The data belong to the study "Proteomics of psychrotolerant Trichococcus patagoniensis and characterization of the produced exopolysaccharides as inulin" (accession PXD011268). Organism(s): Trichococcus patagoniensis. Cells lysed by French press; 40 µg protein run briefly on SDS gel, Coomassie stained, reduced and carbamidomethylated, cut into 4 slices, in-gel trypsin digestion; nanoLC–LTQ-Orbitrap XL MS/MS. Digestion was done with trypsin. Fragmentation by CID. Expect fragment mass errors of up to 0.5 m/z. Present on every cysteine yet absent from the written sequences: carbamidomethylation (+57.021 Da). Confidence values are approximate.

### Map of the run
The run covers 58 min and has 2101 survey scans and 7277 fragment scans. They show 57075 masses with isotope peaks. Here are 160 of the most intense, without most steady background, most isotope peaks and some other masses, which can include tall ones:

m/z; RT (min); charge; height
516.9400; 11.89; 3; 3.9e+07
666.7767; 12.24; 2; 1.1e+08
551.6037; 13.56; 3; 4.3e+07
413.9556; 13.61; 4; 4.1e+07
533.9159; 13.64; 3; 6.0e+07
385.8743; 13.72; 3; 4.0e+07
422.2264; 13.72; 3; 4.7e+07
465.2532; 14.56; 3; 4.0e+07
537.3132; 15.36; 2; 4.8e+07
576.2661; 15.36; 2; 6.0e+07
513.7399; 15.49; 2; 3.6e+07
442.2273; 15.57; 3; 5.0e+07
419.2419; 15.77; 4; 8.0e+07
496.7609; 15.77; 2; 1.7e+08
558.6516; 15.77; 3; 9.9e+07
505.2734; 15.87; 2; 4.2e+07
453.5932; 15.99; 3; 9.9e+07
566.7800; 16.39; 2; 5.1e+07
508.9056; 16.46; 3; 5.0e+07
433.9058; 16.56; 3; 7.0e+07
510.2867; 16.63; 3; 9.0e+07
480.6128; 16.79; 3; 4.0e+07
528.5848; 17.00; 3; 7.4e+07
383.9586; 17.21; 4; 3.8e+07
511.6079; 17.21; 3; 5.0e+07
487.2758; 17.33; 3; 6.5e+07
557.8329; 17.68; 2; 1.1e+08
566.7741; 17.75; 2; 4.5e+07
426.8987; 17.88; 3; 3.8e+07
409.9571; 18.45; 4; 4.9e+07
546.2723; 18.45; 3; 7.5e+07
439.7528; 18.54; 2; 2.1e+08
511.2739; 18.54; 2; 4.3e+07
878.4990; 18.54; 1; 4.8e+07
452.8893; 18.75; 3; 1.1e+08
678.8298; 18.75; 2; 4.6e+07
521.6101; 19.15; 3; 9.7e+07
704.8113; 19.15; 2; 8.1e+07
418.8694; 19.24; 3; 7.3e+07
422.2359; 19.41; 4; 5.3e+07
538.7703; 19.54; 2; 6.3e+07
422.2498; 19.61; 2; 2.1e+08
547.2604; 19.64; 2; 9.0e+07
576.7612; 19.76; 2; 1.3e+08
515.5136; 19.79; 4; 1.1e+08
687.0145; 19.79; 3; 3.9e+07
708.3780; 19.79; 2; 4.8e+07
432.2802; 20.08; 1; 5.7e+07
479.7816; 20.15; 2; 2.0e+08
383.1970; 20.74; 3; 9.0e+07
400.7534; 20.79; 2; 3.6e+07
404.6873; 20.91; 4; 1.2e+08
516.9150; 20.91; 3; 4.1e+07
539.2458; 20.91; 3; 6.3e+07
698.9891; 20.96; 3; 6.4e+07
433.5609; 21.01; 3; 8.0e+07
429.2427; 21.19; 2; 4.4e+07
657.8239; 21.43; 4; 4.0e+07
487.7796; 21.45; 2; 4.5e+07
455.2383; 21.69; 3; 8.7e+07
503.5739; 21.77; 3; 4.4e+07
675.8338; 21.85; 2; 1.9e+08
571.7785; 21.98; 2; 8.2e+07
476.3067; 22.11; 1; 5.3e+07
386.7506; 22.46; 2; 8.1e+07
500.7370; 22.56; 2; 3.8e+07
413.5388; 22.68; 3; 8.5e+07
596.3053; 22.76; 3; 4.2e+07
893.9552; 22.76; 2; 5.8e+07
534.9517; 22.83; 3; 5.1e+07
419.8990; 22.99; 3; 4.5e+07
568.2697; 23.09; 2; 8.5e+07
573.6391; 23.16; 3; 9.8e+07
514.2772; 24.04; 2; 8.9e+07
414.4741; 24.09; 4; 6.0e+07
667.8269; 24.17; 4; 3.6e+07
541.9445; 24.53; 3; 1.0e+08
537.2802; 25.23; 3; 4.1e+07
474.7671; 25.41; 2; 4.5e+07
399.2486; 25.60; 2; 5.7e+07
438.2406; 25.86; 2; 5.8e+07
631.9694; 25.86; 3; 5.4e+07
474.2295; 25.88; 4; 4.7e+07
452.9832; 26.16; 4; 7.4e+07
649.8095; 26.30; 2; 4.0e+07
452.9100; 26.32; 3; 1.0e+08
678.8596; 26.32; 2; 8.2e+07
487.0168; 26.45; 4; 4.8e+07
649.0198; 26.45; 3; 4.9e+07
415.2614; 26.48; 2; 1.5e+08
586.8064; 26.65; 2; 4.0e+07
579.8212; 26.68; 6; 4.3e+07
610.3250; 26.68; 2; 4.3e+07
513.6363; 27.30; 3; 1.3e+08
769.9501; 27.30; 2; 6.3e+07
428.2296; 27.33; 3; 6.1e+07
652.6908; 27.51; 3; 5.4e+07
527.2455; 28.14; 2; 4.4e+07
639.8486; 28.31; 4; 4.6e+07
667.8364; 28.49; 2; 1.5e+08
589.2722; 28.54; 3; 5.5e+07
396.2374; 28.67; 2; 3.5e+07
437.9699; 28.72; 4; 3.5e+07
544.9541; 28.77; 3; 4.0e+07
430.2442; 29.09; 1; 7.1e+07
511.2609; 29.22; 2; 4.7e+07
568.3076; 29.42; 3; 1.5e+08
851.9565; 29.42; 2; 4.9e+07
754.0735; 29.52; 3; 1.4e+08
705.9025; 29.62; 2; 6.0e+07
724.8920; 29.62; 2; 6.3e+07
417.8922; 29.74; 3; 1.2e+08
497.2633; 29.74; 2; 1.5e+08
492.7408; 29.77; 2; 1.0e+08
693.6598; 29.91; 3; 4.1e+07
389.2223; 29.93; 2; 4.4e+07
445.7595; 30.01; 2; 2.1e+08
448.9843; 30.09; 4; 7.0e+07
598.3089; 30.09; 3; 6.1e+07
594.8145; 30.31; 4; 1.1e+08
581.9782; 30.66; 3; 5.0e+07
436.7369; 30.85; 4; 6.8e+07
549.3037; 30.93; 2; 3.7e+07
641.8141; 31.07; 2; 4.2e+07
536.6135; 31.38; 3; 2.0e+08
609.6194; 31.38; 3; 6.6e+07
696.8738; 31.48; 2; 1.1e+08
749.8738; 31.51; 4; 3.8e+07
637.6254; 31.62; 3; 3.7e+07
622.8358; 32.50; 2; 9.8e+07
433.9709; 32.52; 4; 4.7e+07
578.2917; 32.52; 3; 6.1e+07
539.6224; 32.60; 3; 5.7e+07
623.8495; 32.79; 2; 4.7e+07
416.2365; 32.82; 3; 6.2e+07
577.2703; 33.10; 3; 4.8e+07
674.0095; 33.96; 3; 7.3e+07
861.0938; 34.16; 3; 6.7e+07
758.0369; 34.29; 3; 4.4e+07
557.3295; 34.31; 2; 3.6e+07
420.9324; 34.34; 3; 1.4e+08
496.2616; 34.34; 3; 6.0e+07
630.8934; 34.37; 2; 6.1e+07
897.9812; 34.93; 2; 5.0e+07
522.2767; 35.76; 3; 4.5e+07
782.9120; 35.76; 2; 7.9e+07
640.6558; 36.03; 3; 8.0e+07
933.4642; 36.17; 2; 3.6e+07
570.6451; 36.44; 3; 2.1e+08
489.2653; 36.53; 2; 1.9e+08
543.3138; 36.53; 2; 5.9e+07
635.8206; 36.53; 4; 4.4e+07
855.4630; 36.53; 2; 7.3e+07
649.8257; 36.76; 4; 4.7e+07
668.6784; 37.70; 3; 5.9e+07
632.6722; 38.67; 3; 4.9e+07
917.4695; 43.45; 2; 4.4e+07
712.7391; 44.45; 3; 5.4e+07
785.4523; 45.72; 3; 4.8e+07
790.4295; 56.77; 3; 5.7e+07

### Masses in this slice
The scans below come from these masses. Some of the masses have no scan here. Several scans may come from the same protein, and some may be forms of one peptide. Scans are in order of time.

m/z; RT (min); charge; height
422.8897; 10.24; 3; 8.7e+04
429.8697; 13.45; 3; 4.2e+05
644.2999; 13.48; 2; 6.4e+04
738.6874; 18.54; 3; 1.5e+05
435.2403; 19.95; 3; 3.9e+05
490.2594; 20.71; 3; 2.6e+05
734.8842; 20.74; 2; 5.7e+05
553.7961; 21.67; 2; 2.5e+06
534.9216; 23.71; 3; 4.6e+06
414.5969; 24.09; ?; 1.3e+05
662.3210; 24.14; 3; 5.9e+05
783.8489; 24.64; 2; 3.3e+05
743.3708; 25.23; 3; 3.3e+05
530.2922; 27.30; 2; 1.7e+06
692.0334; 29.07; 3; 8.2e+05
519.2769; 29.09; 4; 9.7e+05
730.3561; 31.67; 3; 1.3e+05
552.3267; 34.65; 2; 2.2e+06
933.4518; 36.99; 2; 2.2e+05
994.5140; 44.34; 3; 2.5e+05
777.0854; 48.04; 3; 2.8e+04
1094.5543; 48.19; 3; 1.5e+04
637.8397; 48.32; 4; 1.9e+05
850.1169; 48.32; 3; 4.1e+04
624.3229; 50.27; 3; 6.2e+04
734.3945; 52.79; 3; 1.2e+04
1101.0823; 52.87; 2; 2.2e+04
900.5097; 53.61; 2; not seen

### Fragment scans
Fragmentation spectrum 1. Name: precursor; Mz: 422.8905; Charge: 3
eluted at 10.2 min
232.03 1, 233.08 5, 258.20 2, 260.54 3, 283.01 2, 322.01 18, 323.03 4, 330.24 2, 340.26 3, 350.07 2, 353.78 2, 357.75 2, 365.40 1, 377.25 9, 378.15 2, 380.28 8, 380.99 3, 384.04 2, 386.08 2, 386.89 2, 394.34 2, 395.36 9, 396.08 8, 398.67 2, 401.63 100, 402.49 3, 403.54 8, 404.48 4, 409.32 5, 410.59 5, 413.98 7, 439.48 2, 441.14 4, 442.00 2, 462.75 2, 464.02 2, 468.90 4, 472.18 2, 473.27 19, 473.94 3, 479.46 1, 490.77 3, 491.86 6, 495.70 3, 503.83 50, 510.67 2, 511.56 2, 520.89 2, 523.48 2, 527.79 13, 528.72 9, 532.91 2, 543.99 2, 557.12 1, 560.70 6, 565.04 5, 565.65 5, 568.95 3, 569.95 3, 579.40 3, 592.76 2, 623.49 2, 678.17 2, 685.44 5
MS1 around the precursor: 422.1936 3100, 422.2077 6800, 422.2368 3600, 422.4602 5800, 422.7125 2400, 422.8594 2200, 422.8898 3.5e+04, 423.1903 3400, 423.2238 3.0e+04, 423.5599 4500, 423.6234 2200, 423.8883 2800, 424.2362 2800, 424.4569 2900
Fragment assignments: y2 (322.01), y8++ (503.83), b8++ (473.27)
Likeliest peptide: M(+15.99)IAEKIKDM(+15.99)R - less likely
From: Chaperone protein ClpB (clpB, A0A2T5IAE4), if the peptide is right

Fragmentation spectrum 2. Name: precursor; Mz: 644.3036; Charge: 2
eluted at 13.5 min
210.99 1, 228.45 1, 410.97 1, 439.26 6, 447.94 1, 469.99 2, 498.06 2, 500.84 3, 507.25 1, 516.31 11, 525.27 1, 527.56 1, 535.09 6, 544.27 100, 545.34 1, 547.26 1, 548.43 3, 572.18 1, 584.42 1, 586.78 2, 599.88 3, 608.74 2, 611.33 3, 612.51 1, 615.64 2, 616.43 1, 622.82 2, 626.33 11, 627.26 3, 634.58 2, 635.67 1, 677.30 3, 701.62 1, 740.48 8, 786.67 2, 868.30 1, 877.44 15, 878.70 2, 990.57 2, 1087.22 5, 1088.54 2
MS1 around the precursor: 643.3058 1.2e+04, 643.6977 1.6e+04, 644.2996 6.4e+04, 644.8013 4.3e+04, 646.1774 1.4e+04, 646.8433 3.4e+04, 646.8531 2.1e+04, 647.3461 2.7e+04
Fragment assignments: y5 (611.33), y6 (740.48), y7 (877.44), y7++ (439.26), y9++ (544.27), y10++ (608.74), b5 (548.43), b6 (677.30), y10-H2O++ (599.88), y5 13C (612.51)
Likeliest peptide: AEPIHEYESGR - almost certain
From: non-specific serine/threonine protein kinase (C8U37_101263, A0A2T5IRH8)

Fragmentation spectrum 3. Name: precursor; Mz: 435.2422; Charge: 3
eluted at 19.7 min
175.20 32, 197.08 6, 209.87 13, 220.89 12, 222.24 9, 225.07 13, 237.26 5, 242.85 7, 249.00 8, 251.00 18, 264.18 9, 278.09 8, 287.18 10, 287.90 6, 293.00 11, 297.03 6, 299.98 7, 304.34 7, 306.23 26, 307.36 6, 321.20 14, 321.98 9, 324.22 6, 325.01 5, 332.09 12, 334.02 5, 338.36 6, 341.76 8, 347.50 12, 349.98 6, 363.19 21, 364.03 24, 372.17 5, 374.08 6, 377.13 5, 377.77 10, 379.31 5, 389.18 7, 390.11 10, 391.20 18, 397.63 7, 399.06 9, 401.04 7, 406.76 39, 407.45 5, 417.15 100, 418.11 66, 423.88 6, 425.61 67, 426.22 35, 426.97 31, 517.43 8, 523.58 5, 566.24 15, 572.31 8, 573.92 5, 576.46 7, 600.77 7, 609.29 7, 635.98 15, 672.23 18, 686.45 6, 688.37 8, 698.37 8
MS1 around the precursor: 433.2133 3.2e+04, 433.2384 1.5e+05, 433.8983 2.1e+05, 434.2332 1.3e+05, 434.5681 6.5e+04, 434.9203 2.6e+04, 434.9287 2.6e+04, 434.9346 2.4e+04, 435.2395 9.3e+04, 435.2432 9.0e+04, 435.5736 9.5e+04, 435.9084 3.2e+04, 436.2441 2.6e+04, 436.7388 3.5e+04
Fragment assignments: nothing assigned
Likeliest peptide: no peptide assigned

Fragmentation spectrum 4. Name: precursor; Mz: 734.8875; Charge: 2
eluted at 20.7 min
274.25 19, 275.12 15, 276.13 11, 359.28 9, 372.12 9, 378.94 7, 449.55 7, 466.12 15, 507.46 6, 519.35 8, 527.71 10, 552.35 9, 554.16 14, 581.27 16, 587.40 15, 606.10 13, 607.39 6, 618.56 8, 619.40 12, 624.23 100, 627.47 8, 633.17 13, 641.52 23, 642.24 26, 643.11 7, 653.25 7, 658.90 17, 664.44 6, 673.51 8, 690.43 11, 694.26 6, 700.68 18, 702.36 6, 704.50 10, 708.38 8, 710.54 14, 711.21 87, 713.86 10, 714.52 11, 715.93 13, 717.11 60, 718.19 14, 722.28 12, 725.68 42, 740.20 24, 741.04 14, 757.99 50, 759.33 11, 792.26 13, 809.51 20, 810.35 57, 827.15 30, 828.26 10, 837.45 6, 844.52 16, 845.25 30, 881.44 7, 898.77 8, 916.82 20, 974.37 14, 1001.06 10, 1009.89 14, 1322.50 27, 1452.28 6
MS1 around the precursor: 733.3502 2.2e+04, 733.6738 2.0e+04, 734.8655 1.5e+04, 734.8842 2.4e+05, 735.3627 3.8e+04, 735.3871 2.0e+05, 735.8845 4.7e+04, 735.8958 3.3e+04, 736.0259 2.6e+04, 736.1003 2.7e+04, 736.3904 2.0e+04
Fragment assignments: y6 (624.23), y7 (711.21), y8 (810.35), b9 (845.25), b14 (1322.50), y7-NH3 (694.26), b8-H2O (740.20), y13++ or b7-NH3 (642.24), p-H2O++ (725.68), b8-H2O 13C (741.04)
Likeliest peptide: ADSGNTLVSPPPSVK - almost certain
From: non-specific serine/threonine protein kinase (C8U37_101263, A0A2T5IRH8)

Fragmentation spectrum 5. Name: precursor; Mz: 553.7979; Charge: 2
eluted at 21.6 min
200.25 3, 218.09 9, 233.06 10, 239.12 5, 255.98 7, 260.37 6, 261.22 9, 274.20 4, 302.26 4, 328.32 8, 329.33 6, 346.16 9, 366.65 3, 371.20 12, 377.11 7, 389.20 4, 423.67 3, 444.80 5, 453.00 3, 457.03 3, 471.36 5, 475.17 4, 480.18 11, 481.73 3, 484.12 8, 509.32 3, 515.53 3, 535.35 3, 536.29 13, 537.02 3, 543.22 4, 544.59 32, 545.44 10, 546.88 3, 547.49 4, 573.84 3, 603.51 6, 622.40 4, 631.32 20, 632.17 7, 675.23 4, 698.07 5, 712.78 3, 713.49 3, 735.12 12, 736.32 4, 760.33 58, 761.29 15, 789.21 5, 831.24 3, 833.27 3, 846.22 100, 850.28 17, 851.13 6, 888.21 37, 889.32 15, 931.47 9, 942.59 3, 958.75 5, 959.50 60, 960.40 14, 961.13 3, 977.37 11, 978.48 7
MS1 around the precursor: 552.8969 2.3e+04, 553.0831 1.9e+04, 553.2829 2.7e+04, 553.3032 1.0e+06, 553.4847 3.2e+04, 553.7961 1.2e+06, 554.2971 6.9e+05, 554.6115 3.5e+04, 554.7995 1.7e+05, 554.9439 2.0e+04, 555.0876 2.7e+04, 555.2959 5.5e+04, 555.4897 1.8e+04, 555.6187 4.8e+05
Fragment assignments: y3 (377.11), y6 (675.23), y8 (846.22), y9 (959.50), y9++ (480.18), b2 (261.22), b5-NH3 (543.22), a2 (233.06), p-H2O++ (544.59)
Likeliest peptide: FLGNQGLTEK - almost certain
From: Chaperone protein ClpB (clpB, A0A2T5IAE4)

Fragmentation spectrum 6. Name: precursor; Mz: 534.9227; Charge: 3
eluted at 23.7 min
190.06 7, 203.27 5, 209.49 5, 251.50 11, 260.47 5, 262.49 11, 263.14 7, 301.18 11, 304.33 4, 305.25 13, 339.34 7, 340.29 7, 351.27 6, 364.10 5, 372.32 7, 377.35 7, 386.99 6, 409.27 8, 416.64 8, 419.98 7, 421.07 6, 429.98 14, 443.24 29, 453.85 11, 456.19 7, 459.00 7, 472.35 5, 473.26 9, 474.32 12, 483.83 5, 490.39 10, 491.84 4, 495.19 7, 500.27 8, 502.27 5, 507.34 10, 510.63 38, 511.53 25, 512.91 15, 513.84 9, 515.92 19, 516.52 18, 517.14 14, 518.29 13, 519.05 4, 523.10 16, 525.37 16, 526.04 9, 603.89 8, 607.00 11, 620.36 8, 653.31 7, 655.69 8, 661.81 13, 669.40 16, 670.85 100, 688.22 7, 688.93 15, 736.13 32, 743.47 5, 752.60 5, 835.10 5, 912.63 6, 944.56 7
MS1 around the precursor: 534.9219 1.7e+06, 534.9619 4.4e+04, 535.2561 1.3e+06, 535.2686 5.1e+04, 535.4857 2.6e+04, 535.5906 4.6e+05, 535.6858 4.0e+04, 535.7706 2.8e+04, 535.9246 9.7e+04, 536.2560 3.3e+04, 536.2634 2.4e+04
Fragment assignments: nothing assigned
Likeliest peptide: unidentified

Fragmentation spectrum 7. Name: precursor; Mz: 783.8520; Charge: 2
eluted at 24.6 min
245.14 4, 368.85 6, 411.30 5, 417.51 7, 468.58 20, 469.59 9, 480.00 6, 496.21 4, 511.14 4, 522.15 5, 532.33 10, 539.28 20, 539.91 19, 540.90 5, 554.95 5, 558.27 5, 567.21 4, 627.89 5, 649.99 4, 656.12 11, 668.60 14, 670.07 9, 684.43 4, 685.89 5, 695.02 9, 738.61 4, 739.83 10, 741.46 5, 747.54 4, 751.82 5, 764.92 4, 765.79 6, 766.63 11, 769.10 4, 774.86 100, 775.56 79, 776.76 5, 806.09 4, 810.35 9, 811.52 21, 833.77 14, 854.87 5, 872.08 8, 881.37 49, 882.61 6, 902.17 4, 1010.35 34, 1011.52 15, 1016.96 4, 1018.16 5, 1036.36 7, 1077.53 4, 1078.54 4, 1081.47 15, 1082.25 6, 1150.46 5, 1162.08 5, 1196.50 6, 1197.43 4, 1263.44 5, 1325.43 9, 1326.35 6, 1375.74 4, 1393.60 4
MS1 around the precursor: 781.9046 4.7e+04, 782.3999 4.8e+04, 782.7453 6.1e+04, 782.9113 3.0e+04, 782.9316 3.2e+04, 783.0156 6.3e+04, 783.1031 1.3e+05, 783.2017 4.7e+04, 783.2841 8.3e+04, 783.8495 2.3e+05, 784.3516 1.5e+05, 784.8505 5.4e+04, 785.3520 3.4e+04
Fragment assignments: y4 (532.33), y5 (695.02), y6 (810.35), y7 (881.37), y8 (1010.35), y9 (1081.47), y10 (1196.50), y11 (1325.43), b10 (1150.46), b11 (1263.44), b5-H2O (539.28), p-H2O++ (774.86), y8 13C (1011.52), y10 13C (1197.43), y11 13C (1326.35)
Likeliest peptide: QLEDAEADYDLER - almost certain
From: Chaperone protein ClpB (clpB, A0A2T5IAE4)

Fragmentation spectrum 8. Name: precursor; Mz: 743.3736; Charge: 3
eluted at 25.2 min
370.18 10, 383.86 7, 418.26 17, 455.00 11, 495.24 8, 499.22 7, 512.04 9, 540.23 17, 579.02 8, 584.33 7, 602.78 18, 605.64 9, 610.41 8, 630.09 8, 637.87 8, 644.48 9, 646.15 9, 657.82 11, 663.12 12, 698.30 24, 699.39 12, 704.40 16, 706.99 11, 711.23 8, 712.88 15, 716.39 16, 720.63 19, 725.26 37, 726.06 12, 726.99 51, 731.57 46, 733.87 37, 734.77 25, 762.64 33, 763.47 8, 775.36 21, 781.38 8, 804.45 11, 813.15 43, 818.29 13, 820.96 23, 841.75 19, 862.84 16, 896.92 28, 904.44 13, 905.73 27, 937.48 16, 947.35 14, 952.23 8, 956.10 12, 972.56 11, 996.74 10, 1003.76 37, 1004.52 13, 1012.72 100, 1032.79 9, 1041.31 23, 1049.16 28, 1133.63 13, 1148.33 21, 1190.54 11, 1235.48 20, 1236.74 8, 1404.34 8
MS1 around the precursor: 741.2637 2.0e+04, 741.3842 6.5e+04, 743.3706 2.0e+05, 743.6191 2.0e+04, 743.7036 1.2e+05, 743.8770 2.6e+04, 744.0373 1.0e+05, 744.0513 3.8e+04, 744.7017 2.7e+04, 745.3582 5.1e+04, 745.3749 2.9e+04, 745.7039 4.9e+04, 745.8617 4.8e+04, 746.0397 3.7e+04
Fragment assignments: y4 (418.26), y7 (704.40), y8 (775.36), y9 (904.44), y11 (1133.63), y12 (1190.54), y13++ (646.15), b9 (937.48), b12++ (605.64), b14++ (726.99), b15++ (762.64), b16++ (813.15), b17++ (841.75), b20++ (1012.72), b16-H2O++ (804.45), b18-H2O++ (896.92)
Likeliest peptide: ANGVHTIMITGDNEATGQTIGK - almost certain
From: Cd2+/Zn2+-exporting ATPase (C8U37_105125, A0A2T5IN32)

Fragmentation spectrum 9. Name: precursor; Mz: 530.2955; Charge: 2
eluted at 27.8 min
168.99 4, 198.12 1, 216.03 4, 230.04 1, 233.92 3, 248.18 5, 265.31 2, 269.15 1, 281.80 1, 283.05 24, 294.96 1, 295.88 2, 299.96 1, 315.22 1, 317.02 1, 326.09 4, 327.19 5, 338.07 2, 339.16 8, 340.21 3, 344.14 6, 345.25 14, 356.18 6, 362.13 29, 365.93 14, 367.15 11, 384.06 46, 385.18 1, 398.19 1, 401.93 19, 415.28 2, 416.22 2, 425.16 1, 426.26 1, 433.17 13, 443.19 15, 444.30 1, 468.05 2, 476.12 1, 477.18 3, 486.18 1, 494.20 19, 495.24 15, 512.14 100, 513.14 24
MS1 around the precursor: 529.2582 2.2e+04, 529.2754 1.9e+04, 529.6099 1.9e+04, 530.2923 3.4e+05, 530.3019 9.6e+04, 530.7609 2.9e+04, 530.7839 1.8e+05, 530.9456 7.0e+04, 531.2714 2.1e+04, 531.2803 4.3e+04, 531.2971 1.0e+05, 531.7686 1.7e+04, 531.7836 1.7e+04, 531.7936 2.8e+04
Fragment assignments: nothing assigned
Likeliest peptide: none found

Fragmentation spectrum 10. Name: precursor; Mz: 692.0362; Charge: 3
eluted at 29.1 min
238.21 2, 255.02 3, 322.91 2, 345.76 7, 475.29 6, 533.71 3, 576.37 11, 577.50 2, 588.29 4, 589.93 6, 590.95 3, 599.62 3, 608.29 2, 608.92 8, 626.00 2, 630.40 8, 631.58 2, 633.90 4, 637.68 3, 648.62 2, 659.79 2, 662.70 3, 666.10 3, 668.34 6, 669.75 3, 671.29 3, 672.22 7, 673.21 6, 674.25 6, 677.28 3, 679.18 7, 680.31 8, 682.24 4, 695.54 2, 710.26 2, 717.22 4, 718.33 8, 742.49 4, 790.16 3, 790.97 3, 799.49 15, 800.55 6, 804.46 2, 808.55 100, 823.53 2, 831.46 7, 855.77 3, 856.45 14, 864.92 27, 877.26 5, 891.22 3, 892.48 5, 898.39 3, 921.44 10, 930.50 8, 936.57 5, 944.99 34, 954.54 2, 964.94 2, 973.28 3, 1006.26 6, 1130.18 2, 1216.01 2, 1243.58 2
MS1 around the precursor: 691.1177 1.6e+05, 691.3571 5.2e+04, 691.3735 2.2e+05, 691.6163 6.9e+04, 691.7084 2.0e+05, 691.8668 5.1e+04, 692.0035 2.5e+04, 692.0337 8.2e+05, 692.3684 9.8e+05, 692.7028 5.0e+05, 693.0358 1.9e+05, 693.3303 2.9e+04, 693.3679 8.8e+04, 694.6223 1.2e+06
Fragment assignments: y4 (475.29), y6 (718.33), y7 (831.46), y12++ (695.54), y14++ (808.55), y15++ (864.92), y16++ (944.99), b11 (1243.58), b16++ (921.44), y14-H2O++ (799.49)
Likeliest peptide: ANCLPEDKTTILKDLQSK - almost certain
From: Cd2+/Zn2+-exporting ATPase (C8U37_105125, A0A2T5IN32)

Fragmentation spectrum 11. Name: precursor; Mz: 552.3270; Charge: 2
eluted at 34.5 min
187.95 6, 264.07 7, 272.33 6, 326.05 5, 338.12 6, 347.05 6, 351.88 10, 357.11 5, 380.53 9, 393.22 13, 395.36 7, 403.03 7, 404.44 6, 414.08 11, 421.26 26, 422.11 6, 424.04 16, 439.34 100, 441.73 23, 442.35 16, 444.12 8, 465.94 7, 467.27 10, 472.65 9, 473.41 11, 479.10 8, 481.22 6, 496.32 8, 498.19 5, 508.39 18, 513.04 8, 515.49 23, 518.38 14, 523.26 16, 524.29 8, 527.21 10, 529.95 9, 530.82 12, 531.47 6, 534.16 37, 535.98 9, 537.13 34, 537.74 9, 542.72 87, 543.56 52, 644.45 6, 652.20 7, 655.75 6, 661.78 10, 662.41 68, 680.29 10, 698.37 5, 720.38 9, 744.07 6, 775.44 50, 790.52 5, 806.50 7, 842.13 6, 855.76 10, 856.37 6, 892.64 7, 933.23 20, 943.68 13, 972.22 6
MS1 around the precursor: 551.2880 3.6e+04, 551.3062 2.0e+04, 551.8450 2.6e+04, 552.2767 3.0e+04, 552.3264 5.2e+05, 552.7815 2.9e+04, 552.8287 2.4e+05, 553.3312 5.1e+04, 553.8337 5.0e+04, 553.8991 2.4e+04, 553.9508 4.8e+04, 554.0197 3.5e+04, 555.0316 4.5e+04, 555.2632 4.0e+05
Fragment assignments: y3 (395.36), y6 (662.41), y7 (775.44), y9++ (467.27), b5 (442.35), b9 (856.37), y6-H2O (644.45)
Likeliest peptide: IGGTILPGFTK - almost certain
From: DNA ligase (ligA, A0A2T5IMC0)

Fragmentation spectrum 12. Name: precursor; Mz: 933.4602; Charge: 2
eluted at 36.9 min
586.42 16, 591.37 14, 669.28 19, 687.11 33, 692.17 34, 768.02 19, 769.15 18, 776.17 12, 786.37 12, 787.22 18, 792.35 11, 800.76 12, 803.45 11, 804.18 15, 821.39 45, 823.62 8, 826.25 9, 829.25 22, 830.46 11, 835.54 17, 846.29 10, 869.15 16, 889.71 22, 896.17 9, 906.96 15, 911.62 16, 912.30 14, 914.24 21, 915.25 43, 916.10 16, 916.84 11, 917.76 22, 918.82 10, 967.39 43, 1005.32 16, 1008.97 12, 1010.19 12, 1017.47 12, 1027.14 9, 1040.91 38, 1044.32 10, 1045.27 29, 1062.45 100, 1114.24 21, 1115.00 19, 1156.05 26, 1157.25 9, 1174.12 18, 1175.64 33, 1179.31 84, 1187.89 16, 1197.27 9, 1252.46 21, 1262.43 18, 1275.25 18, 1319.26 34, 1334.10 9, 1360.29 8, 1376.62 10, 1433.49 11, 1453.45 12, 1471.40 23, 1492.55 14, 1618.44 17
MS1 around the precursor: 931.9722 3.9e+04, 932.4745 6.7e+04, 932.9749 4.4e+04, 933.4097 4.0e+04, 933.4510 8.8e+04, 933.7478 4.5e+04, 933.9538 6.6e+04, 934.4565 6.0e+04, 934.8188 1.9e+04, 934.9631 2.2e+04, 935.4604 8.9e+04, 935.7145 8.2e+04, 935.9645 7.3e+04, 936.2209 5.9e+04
Fragment assignments: y5 (591.37), y6 (692.17), y7 (821.39), y9 (1005.32), y10 (1062.45), y11 (1175.64), y12 (1262.43), y13 (1319.26), y14 (1433.49), y17++ (889.71), b8 (804.18), b11 (1045.27), b13 (1275.25), b14 (1376.62), b16 (1618.44), y10-H2O (1044.32), b8-NH3 (787.22), b10-H2O (914.24), b10-NH3 (915.25), a8 (776.17), b10-NH3 13C (916.10)
Likeliest peptide: STDENGSLGALETTLETK - almost certain
From: Cell elongation-specific peptidoglycan D,D-transpeptidase (C8U37_10711, A0A2T5ILE0)

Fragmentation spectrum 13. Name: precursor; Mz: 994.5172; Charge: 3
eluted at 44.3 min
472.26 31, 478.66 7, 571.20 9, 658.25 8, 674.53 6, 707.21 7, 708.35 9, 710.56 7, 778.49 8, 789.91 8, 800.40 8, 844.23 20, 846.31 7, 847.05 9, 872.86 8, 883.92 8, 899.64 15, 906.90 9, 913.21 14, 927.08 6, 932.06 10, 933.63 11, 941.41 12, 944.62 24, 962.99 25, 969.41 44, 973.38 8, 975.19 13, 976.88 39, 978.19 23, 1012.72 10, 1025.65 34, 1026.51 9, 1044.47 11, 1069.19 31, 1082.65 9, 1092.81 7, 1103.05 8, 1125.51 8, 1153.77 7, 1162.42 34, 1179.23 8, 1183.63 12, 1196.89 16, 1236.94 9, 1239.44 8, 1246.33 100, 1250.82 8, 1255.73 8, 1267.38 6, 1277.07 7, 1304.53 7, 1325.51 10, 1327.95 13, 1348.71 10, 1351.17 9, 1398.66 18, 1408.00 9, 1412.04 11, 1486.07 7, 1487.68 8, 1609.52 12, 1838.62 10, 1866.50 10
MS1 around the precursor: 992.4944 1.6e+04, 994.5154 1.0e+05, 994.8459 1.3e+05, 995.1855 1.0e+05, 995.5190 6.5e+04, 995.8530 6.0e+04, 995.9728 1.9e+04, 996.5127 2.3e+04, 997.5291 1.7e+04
Fragment assignments: y4 (472.26), y5 (571.20), y6 (658.25), y8 (844.23), y10 (1044.47), b15 (1325.51), b21++ (969.41), b22++ (1025.65), b23++ (1069.19), b25++ (1162.42), b27++ (1255.73), b28++ (1304.53), b26-H2O++ (1196.89), b27-H2O++ (1246.33)
Likeliest peptide: GASIPIDGTIASGQGLIDEAAISGESVPVEK - about even
From: Cd2+/Zn2+-exporting ATPase (C8U37_105125, A0A2T5IN32), if the peptide is right

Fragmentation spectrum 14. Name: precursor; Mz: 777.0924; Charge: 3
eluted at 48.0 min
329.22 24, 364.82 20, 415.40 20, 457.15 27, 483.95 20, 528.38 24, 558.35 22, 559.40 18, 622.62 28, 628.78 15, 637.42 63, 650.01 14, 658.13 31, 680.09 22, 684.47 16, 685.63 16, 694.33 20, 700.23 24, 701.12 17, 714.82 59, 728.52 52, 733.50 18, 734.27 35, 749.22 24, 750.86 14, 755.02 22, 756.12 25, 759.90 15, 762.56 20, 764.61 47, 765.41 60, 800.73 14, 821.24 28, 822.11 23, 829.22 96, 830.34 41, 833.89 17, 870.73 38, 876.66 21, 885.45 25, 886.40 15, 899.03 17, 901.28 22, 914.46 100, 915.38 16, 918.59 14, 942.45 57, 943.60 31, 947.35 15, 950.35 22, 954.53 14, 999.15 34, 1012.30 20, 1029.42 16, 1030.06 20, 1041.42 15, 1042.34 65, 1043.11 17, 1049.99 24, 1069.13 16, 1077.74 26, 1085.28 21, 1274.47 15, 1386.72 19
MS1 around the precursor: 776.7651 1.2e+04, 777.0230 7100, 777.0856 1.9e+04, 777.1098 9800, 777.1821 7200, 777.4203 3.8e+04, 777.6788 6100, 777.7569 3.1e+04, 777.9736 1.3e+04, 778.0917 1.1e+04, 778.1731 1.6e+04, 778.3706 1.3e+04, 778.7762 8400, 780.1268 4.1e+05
Fragment assignments: y8 (901.28), y13++ (700.23), y16++ (829.22), b13++ (658.13), b14++ (714.82), b18++ (950.35), b20++ (1042.34), b5-H2O (558.35), b21-H2O++ (1069.13)
Likeliest peptide: KSVFNPSIGSQVAINDIEALAR - highly likely
From: Cell elongation-specific peptidoglycan D,D-transpeptidase (C8U37_10711, A0A2T5ILE0)

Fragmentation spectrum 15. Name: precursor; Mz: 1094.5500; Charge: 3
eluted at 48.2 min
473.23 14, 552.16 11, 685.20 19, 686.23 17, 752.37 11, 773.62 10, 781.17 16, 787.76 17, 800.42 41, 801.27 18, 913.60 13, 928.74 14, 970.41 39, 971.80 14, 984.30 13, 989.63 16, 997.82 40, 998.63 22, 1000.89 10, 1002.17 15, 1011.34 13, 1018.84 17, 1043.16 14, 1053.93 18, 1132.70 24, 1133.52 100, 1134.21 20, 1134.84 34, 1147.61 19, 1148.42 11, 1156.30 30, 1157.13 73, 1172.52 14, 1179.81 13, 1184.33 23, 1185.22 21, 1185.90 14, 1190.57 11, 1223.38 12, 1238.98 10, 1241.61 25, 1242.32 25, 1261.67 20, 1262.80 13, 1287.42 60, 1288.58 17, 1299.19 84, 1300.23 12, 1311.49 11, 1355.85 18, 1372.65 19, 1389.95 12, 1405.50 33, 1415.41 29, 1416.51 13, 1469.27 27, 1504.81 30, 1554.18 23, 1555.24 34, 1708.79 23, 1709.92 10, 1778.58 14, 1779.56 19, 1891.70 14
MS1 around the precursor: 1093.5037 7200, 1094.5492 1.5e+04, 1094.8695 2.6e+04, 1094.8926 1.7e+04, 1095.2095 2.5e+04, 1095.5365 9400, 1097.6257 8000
Fragment assignments: y4 (473.23), y6 (685.20), y7 (800.42), y8 (913.60), y9 (970.41), y10 (1133.52), y11 (1261.67), y13++ (752.37), y14++ (787.76), y17++ (997.82), y20++ (1184.33), b11 (1172.52), b12 (1287.42), b13 (1415.41), b16 (1778.58), b17 (1891.70), b18++ (1011.34), b20++ (1156.30), b23++ (1299.19), b24++ (1355.85), b25++ (1405.50), b26++ (1469.27), b27++ (1504.81), b28++ (1554.18), y12-H2O (1372.65), b20-H2O++ (1147.61), b22++ or y21++ (1241.61), y11 13C (1262.80), b12 13C (1288.58), b13 13C (1416.51), b16 13C (1779.56)
Likeliest peptide: GGDRVTSQNQEDQYEALEKYGIDLVQAVR - almost certain
From: Chaperone protein ClpB (clpB, A0A2T5IAE4)

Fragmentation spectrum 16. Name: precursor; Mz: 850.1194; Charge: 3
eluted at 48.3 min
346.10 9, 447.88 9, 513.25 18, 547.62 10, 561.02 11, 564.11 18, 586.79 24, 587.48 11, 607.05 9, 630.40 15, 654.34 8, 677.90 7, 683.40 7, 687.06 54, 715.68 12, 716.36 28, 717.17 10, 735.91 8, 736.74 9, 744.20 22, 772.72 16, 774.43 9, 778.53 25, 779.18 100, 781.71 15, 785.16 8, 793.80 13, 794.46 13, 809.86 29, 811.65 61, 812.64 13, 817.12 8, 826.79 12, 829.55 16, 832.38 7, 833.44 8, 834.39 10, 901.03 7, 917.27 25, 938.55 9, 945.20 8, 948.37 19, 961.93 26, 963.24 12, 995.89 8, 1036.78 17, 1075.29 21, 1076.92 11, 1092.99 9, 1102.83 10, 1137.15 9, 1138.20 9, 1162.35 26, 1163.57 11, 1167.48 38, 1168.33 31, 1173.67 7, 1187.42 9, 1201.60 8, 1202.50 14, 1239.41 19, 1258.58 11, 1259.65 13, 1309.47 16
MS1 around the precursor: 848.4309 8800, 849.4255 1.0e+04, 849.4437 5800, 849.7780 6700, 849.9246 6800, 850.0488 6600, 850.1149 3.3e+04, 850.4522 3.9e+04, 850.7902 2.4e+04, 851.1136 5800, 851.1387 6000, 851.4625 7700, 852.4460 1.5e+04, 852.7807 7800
Fragment assignments: y4 (346.10), y8 (716.36), y11 (1075.29), y12 (1162.35), y13 (1309.47), y16++ (826.79), y22++ (1167.48), y22+++ (779.18), y23+++ (811.65), b6 (654.34), b9++ (513.25), b11 (1239.41), b14++ (793.80), b16++ (917.27), b23++ (1201.60), b20-H2O++ (1092.99), y8 13C (717.17)
Likeliest peptide: DVPDNLKDKTIFSLDMGSLIAGAK - almost certain
From: Chaperone protein ClpB (clpB, A0A2T5IAE4)

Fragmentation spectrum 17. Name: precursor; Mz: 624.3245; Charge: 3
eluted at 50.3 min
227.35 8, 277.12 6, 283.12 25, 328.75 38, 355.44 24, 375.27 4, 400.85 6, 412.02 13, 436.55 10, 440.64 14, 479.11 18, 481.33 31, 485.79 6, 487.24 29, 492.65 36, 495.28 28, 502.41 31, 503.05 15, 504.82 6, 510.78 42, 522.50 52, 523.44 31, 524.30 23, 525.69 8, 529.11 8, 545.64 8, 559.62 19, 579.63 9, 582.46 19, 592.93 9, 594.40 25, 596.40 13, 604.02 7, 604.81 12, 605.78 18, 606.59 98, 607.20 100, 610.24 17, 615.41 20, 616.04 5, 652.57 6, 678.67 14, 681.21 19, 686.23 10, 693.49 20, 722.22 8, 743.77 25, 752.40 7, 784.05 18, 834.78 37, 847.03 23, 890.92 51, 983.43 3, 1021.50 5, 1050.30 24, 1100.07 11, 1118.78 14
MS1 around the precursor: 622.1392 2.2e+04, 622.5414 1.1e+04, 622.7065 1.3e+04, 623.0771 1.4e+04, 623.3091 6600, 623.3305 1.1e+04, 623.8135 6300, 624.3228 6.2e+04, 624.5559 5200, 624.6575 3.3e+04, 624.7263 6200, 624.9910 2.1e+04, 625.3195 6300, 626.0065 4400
Fragment assignments: nothing assigned
Likeliest peptide: no confident match

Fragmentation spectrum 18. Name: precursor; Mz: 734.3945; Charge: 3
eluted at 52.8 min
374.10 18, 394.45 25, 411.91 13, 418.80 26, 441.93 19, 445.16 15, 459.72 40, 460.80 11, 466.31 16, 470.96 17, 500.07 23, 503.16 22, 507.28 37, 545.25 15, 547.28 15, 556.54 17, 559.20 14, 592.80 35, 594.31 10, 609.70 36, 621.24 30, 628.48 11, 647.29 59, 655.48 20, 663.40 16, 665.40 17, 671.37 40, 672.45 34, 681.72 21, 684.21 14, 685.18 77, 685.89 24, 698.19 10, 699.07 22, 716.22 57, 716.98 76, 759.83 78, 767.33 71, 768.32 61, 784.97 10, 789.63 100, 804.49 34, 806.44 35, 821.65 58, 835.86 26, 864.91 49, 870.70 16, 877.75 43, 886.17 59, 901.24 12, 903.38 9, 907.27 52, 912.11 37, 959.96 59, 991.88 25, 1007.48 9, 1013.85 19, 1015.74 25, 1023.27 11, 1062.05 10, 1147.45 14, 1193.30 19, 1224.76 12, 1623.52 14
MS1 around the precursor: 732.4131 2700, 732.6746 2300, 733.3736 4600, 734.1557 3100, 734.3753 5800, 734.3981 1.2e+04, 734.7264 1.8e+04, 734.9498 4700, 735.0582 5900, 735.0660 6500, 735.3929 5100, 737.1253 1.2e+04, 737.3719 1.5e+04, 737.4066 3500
Fragment assignments: y7++ (394.45), y8 (901.24), y11++ (592.80), y17++ (877.75), b5 (545.25), b12++ (594.31), b20++ (1013.85), b14-H2O++ (699.07), y5 or b11++ (559.20)
Likeliest peptide: SVFNPSIGSQVAINDIEALAR - highly likely
From: Cell elongation-specific peptidoglycan D,D-transpeptidase (C8U37_10711, A0A2T5ILE0)

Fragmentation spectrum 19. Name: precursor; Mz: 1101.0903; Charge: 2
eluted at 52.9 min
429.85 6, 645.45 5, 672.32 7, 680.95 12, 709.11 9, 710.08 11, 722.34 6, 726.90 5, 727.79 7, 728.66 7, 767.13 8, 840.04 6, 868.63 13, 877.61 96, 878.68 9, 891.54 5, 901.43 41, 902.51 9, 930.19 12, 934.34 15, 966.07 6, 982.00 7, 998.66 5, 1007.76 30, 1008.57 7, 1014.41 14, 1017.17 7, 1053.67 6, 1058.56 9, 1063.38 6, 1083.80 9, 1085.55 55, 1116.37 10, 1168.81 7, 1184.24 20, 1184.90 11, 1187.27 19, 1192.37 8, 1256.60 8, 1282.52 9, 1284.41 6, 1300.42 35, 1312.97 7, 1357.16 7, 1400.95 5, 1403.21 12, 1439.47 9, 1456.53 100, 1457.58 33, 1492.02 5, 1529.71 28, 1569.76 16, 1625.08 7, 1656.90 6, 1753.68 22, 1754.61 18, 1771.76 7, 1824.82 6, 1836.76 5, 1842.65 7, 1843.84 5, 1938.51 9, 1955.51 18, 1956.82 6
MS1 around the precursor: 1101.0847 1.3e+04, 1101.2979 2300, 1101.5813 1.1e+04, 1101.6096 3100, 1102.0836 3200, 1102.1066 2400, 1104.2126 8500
Fragment assignments: y6 (672.32), y8 (901.43), y9 (1014.41), y10 (1085.55), y11 (1184.24), y14 (1456.53), y15 (1569.76), y16 (1656.90), y17++ (877.61), y18++ (934.34), y19++ (1007.76), b10 (1017.17), b11 (1116.37), b12 (1187.27), b13 (1300.42), b15 (1529.71), b17 (1771.76), b18 (1842.65), y14-NH3 (1439.47), b13-H2O (1282.52), b18-H2O (1824.82), y17 or b17-H2O (1753.68), y8 13C (902.51), y14 13C (1457.58), b18 13C (1843.84)
Likeliest peptide: SVFNPSIGSQVAINDIEALAR - almost certain
From: Cell elongation-specific peptidoglycan D,D-transpeptidase (C8U37_10711, A0A2T5ILE0)

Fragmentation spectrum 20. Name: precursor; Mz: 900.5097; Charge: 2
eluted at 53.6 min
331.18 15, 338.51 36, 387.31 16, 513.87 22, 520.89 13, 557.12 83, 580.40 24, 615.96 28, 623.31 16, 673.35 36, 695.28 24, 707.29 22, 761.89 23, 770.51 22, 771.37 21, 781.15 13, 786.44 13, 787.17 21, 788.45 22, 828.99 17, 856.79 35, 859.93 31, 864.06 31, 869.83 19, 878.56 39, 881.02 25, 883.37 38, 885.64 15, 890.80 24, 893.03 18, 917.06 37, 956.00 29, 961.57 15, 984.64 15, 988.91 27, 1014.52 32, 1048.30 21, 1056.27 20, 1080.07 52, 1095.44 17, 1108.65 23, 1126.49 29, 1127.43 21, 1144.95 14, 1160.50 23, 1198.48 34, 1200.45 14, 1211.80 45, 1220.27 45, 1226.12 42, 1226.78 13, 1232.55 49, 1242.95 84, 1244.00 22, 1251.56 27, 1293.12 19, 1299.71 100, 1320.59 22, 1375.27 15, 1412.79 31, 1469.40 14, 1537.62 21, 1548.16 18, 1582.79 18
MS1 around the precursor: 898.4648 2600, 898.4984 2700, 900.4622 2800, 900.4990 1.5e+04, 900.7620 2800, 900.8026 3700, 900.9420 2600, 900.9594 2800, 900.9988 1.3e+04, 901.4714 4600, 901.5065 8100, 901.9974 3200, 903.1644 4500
Fragment assignments: y3 (331.18), y5 (557.12), y8 (883.37), y9 (1014.52), y11 (1198.48), y12 (1299.71), y13 (1412.79), y16++ (856.79), b7 (673.35), b8 (786.44), b15 (1582.79), b11-H2O (1126.49)
Likeliest peptide: STQAITALMNIVPEIAK - almost certain
From: Cd2+/Zn2+-exporting ATPase (C8U37_105125, A0A2T5IN32)

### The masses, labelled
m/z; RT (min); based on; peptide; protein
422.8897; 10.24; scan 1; M(+15.99)IAEKIKDM(+15.99)R (only a guess); clpB, if the peptide is right
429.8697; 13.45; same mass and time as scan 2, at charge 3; AEPIHEYESGR; non-specific serine/threonine protein kinase (A0A2T5IRH8)
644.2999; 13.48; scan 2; AEPIHEYESGR; non-specific serine/threonine protein kinase (A0A2T5IRH8)
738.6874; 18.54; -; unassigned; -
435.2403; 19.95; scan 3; unassigned; -
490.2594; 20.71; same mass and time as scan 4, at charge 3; ADSGNTLVSPPPSVK; non-specific serine/threonine protein kinase (A0A2T5IRH8)
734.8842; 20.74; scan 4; ADSGNTLVSPPPSVK; non-specific serine/threonine protein kinase (A0A2T5IRH8)
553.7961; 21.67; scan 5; FLGNQGLTEK; clpB
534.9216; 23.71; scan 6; unassigned; -
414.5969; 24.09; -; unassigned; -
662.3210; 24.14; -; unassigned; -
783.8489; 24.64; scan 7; QLEDAEADYDLER; clpB
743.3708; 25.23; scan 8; ANGVHTIMITGDNEATGQTIGK; Cd2+/Zn2+-exporting ATPase (A0A2T5IN32)
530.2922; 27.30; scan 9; unassigned; -
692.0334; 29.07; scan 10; ANCLPEDKTTILKDLQSK; Cd2+/Zn2+-exporting ATPase (A0A2T5IN32)
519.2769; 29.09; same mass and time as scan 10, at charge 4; ANCLPEDKTTILKDLQSK; Cd2+/Zn2+-exporting ATPase (A0A2T5IN32)
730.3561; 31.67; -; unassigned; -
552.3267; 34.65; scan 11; IGGTILPGFTK; ligA
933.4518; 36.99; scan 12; STDENGSLGALETTLETK; Cell elongation-specific peptidoglycan D,D-transpeptidase (A0A2T5ILE0)
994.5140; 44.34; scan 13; GASIPIDGTIASGQGLIDEAAISGESVPVEK (uncertain); Cd2+/Zn2+-exporting ATPase (A0A2T5IN32), if the peptide is right
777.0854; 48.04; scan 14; KSVFNPSIGSQVAINDIEALAR; Cell elongation-specific peptidoglycan D,D-transpeptidase (A0A2T5ILE0)
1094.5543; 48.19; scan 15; GGDRVTSQNQEDQYEALEKYGIDLVQAVR; clpB
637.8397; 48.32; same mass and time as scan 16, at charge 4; DVPDNLKDKTIFSLDMGSLIAGAK; clpB
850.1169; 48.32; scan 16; DVPDNLKDKTIFSLDMGSLIAGAK; clpB
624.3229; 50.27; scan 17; unassigned; -
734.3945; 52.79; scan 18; SVFNPSIGSQVAINDIEALAR; Cell elongation-specific peptidoglycan D,D-transpeptidase (A0A2T5ILE0)
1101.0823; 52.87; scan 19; SVFNPSIGSQVAINDIEALAR; Cell elongation-specific peptidoglycan D,D-transpeptidase (A0A2T5ILE0)
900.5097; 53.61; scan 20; STQAITALMNIVPEIAK; Cd2+/Zn2+-exporting ATPase (A0A2T5IN32)

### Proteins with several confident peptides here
- Scans 2 and 4: 2 peptides of non-specific serine/threonine protein kinase (C8U37_101263, A0A2T5IRH8). These scans cover residues 304-329 of its 680 residues.
- Scans 5, 7, 15 and 16: 4 peptides of Chaperone protein ClpB (clpB, A0A2T5IAE4). These scans cover residues 127-136, 147-175, 229-252 and 487-499 of its 873 residues. Scan 1 may belong here too.
- Scans 8, 10 and 20: 3 peptides of Cd2+/Zn2+-exporting ATPase (C8U37_105125, A0A2T5IN32). These scans cover residues 107-123, 463-484 and 493-510 of its 647 residues. Scan 13 may belong here too.
- Scans 12, 14, 18 and 19: 3 peptides of Cell elongation-specific peptidoglycan D,D-transpeptidase (C8U37_10711, A0A2T5ILE0). These scans cover residues 417-438 and 547-564 of its 682 residues.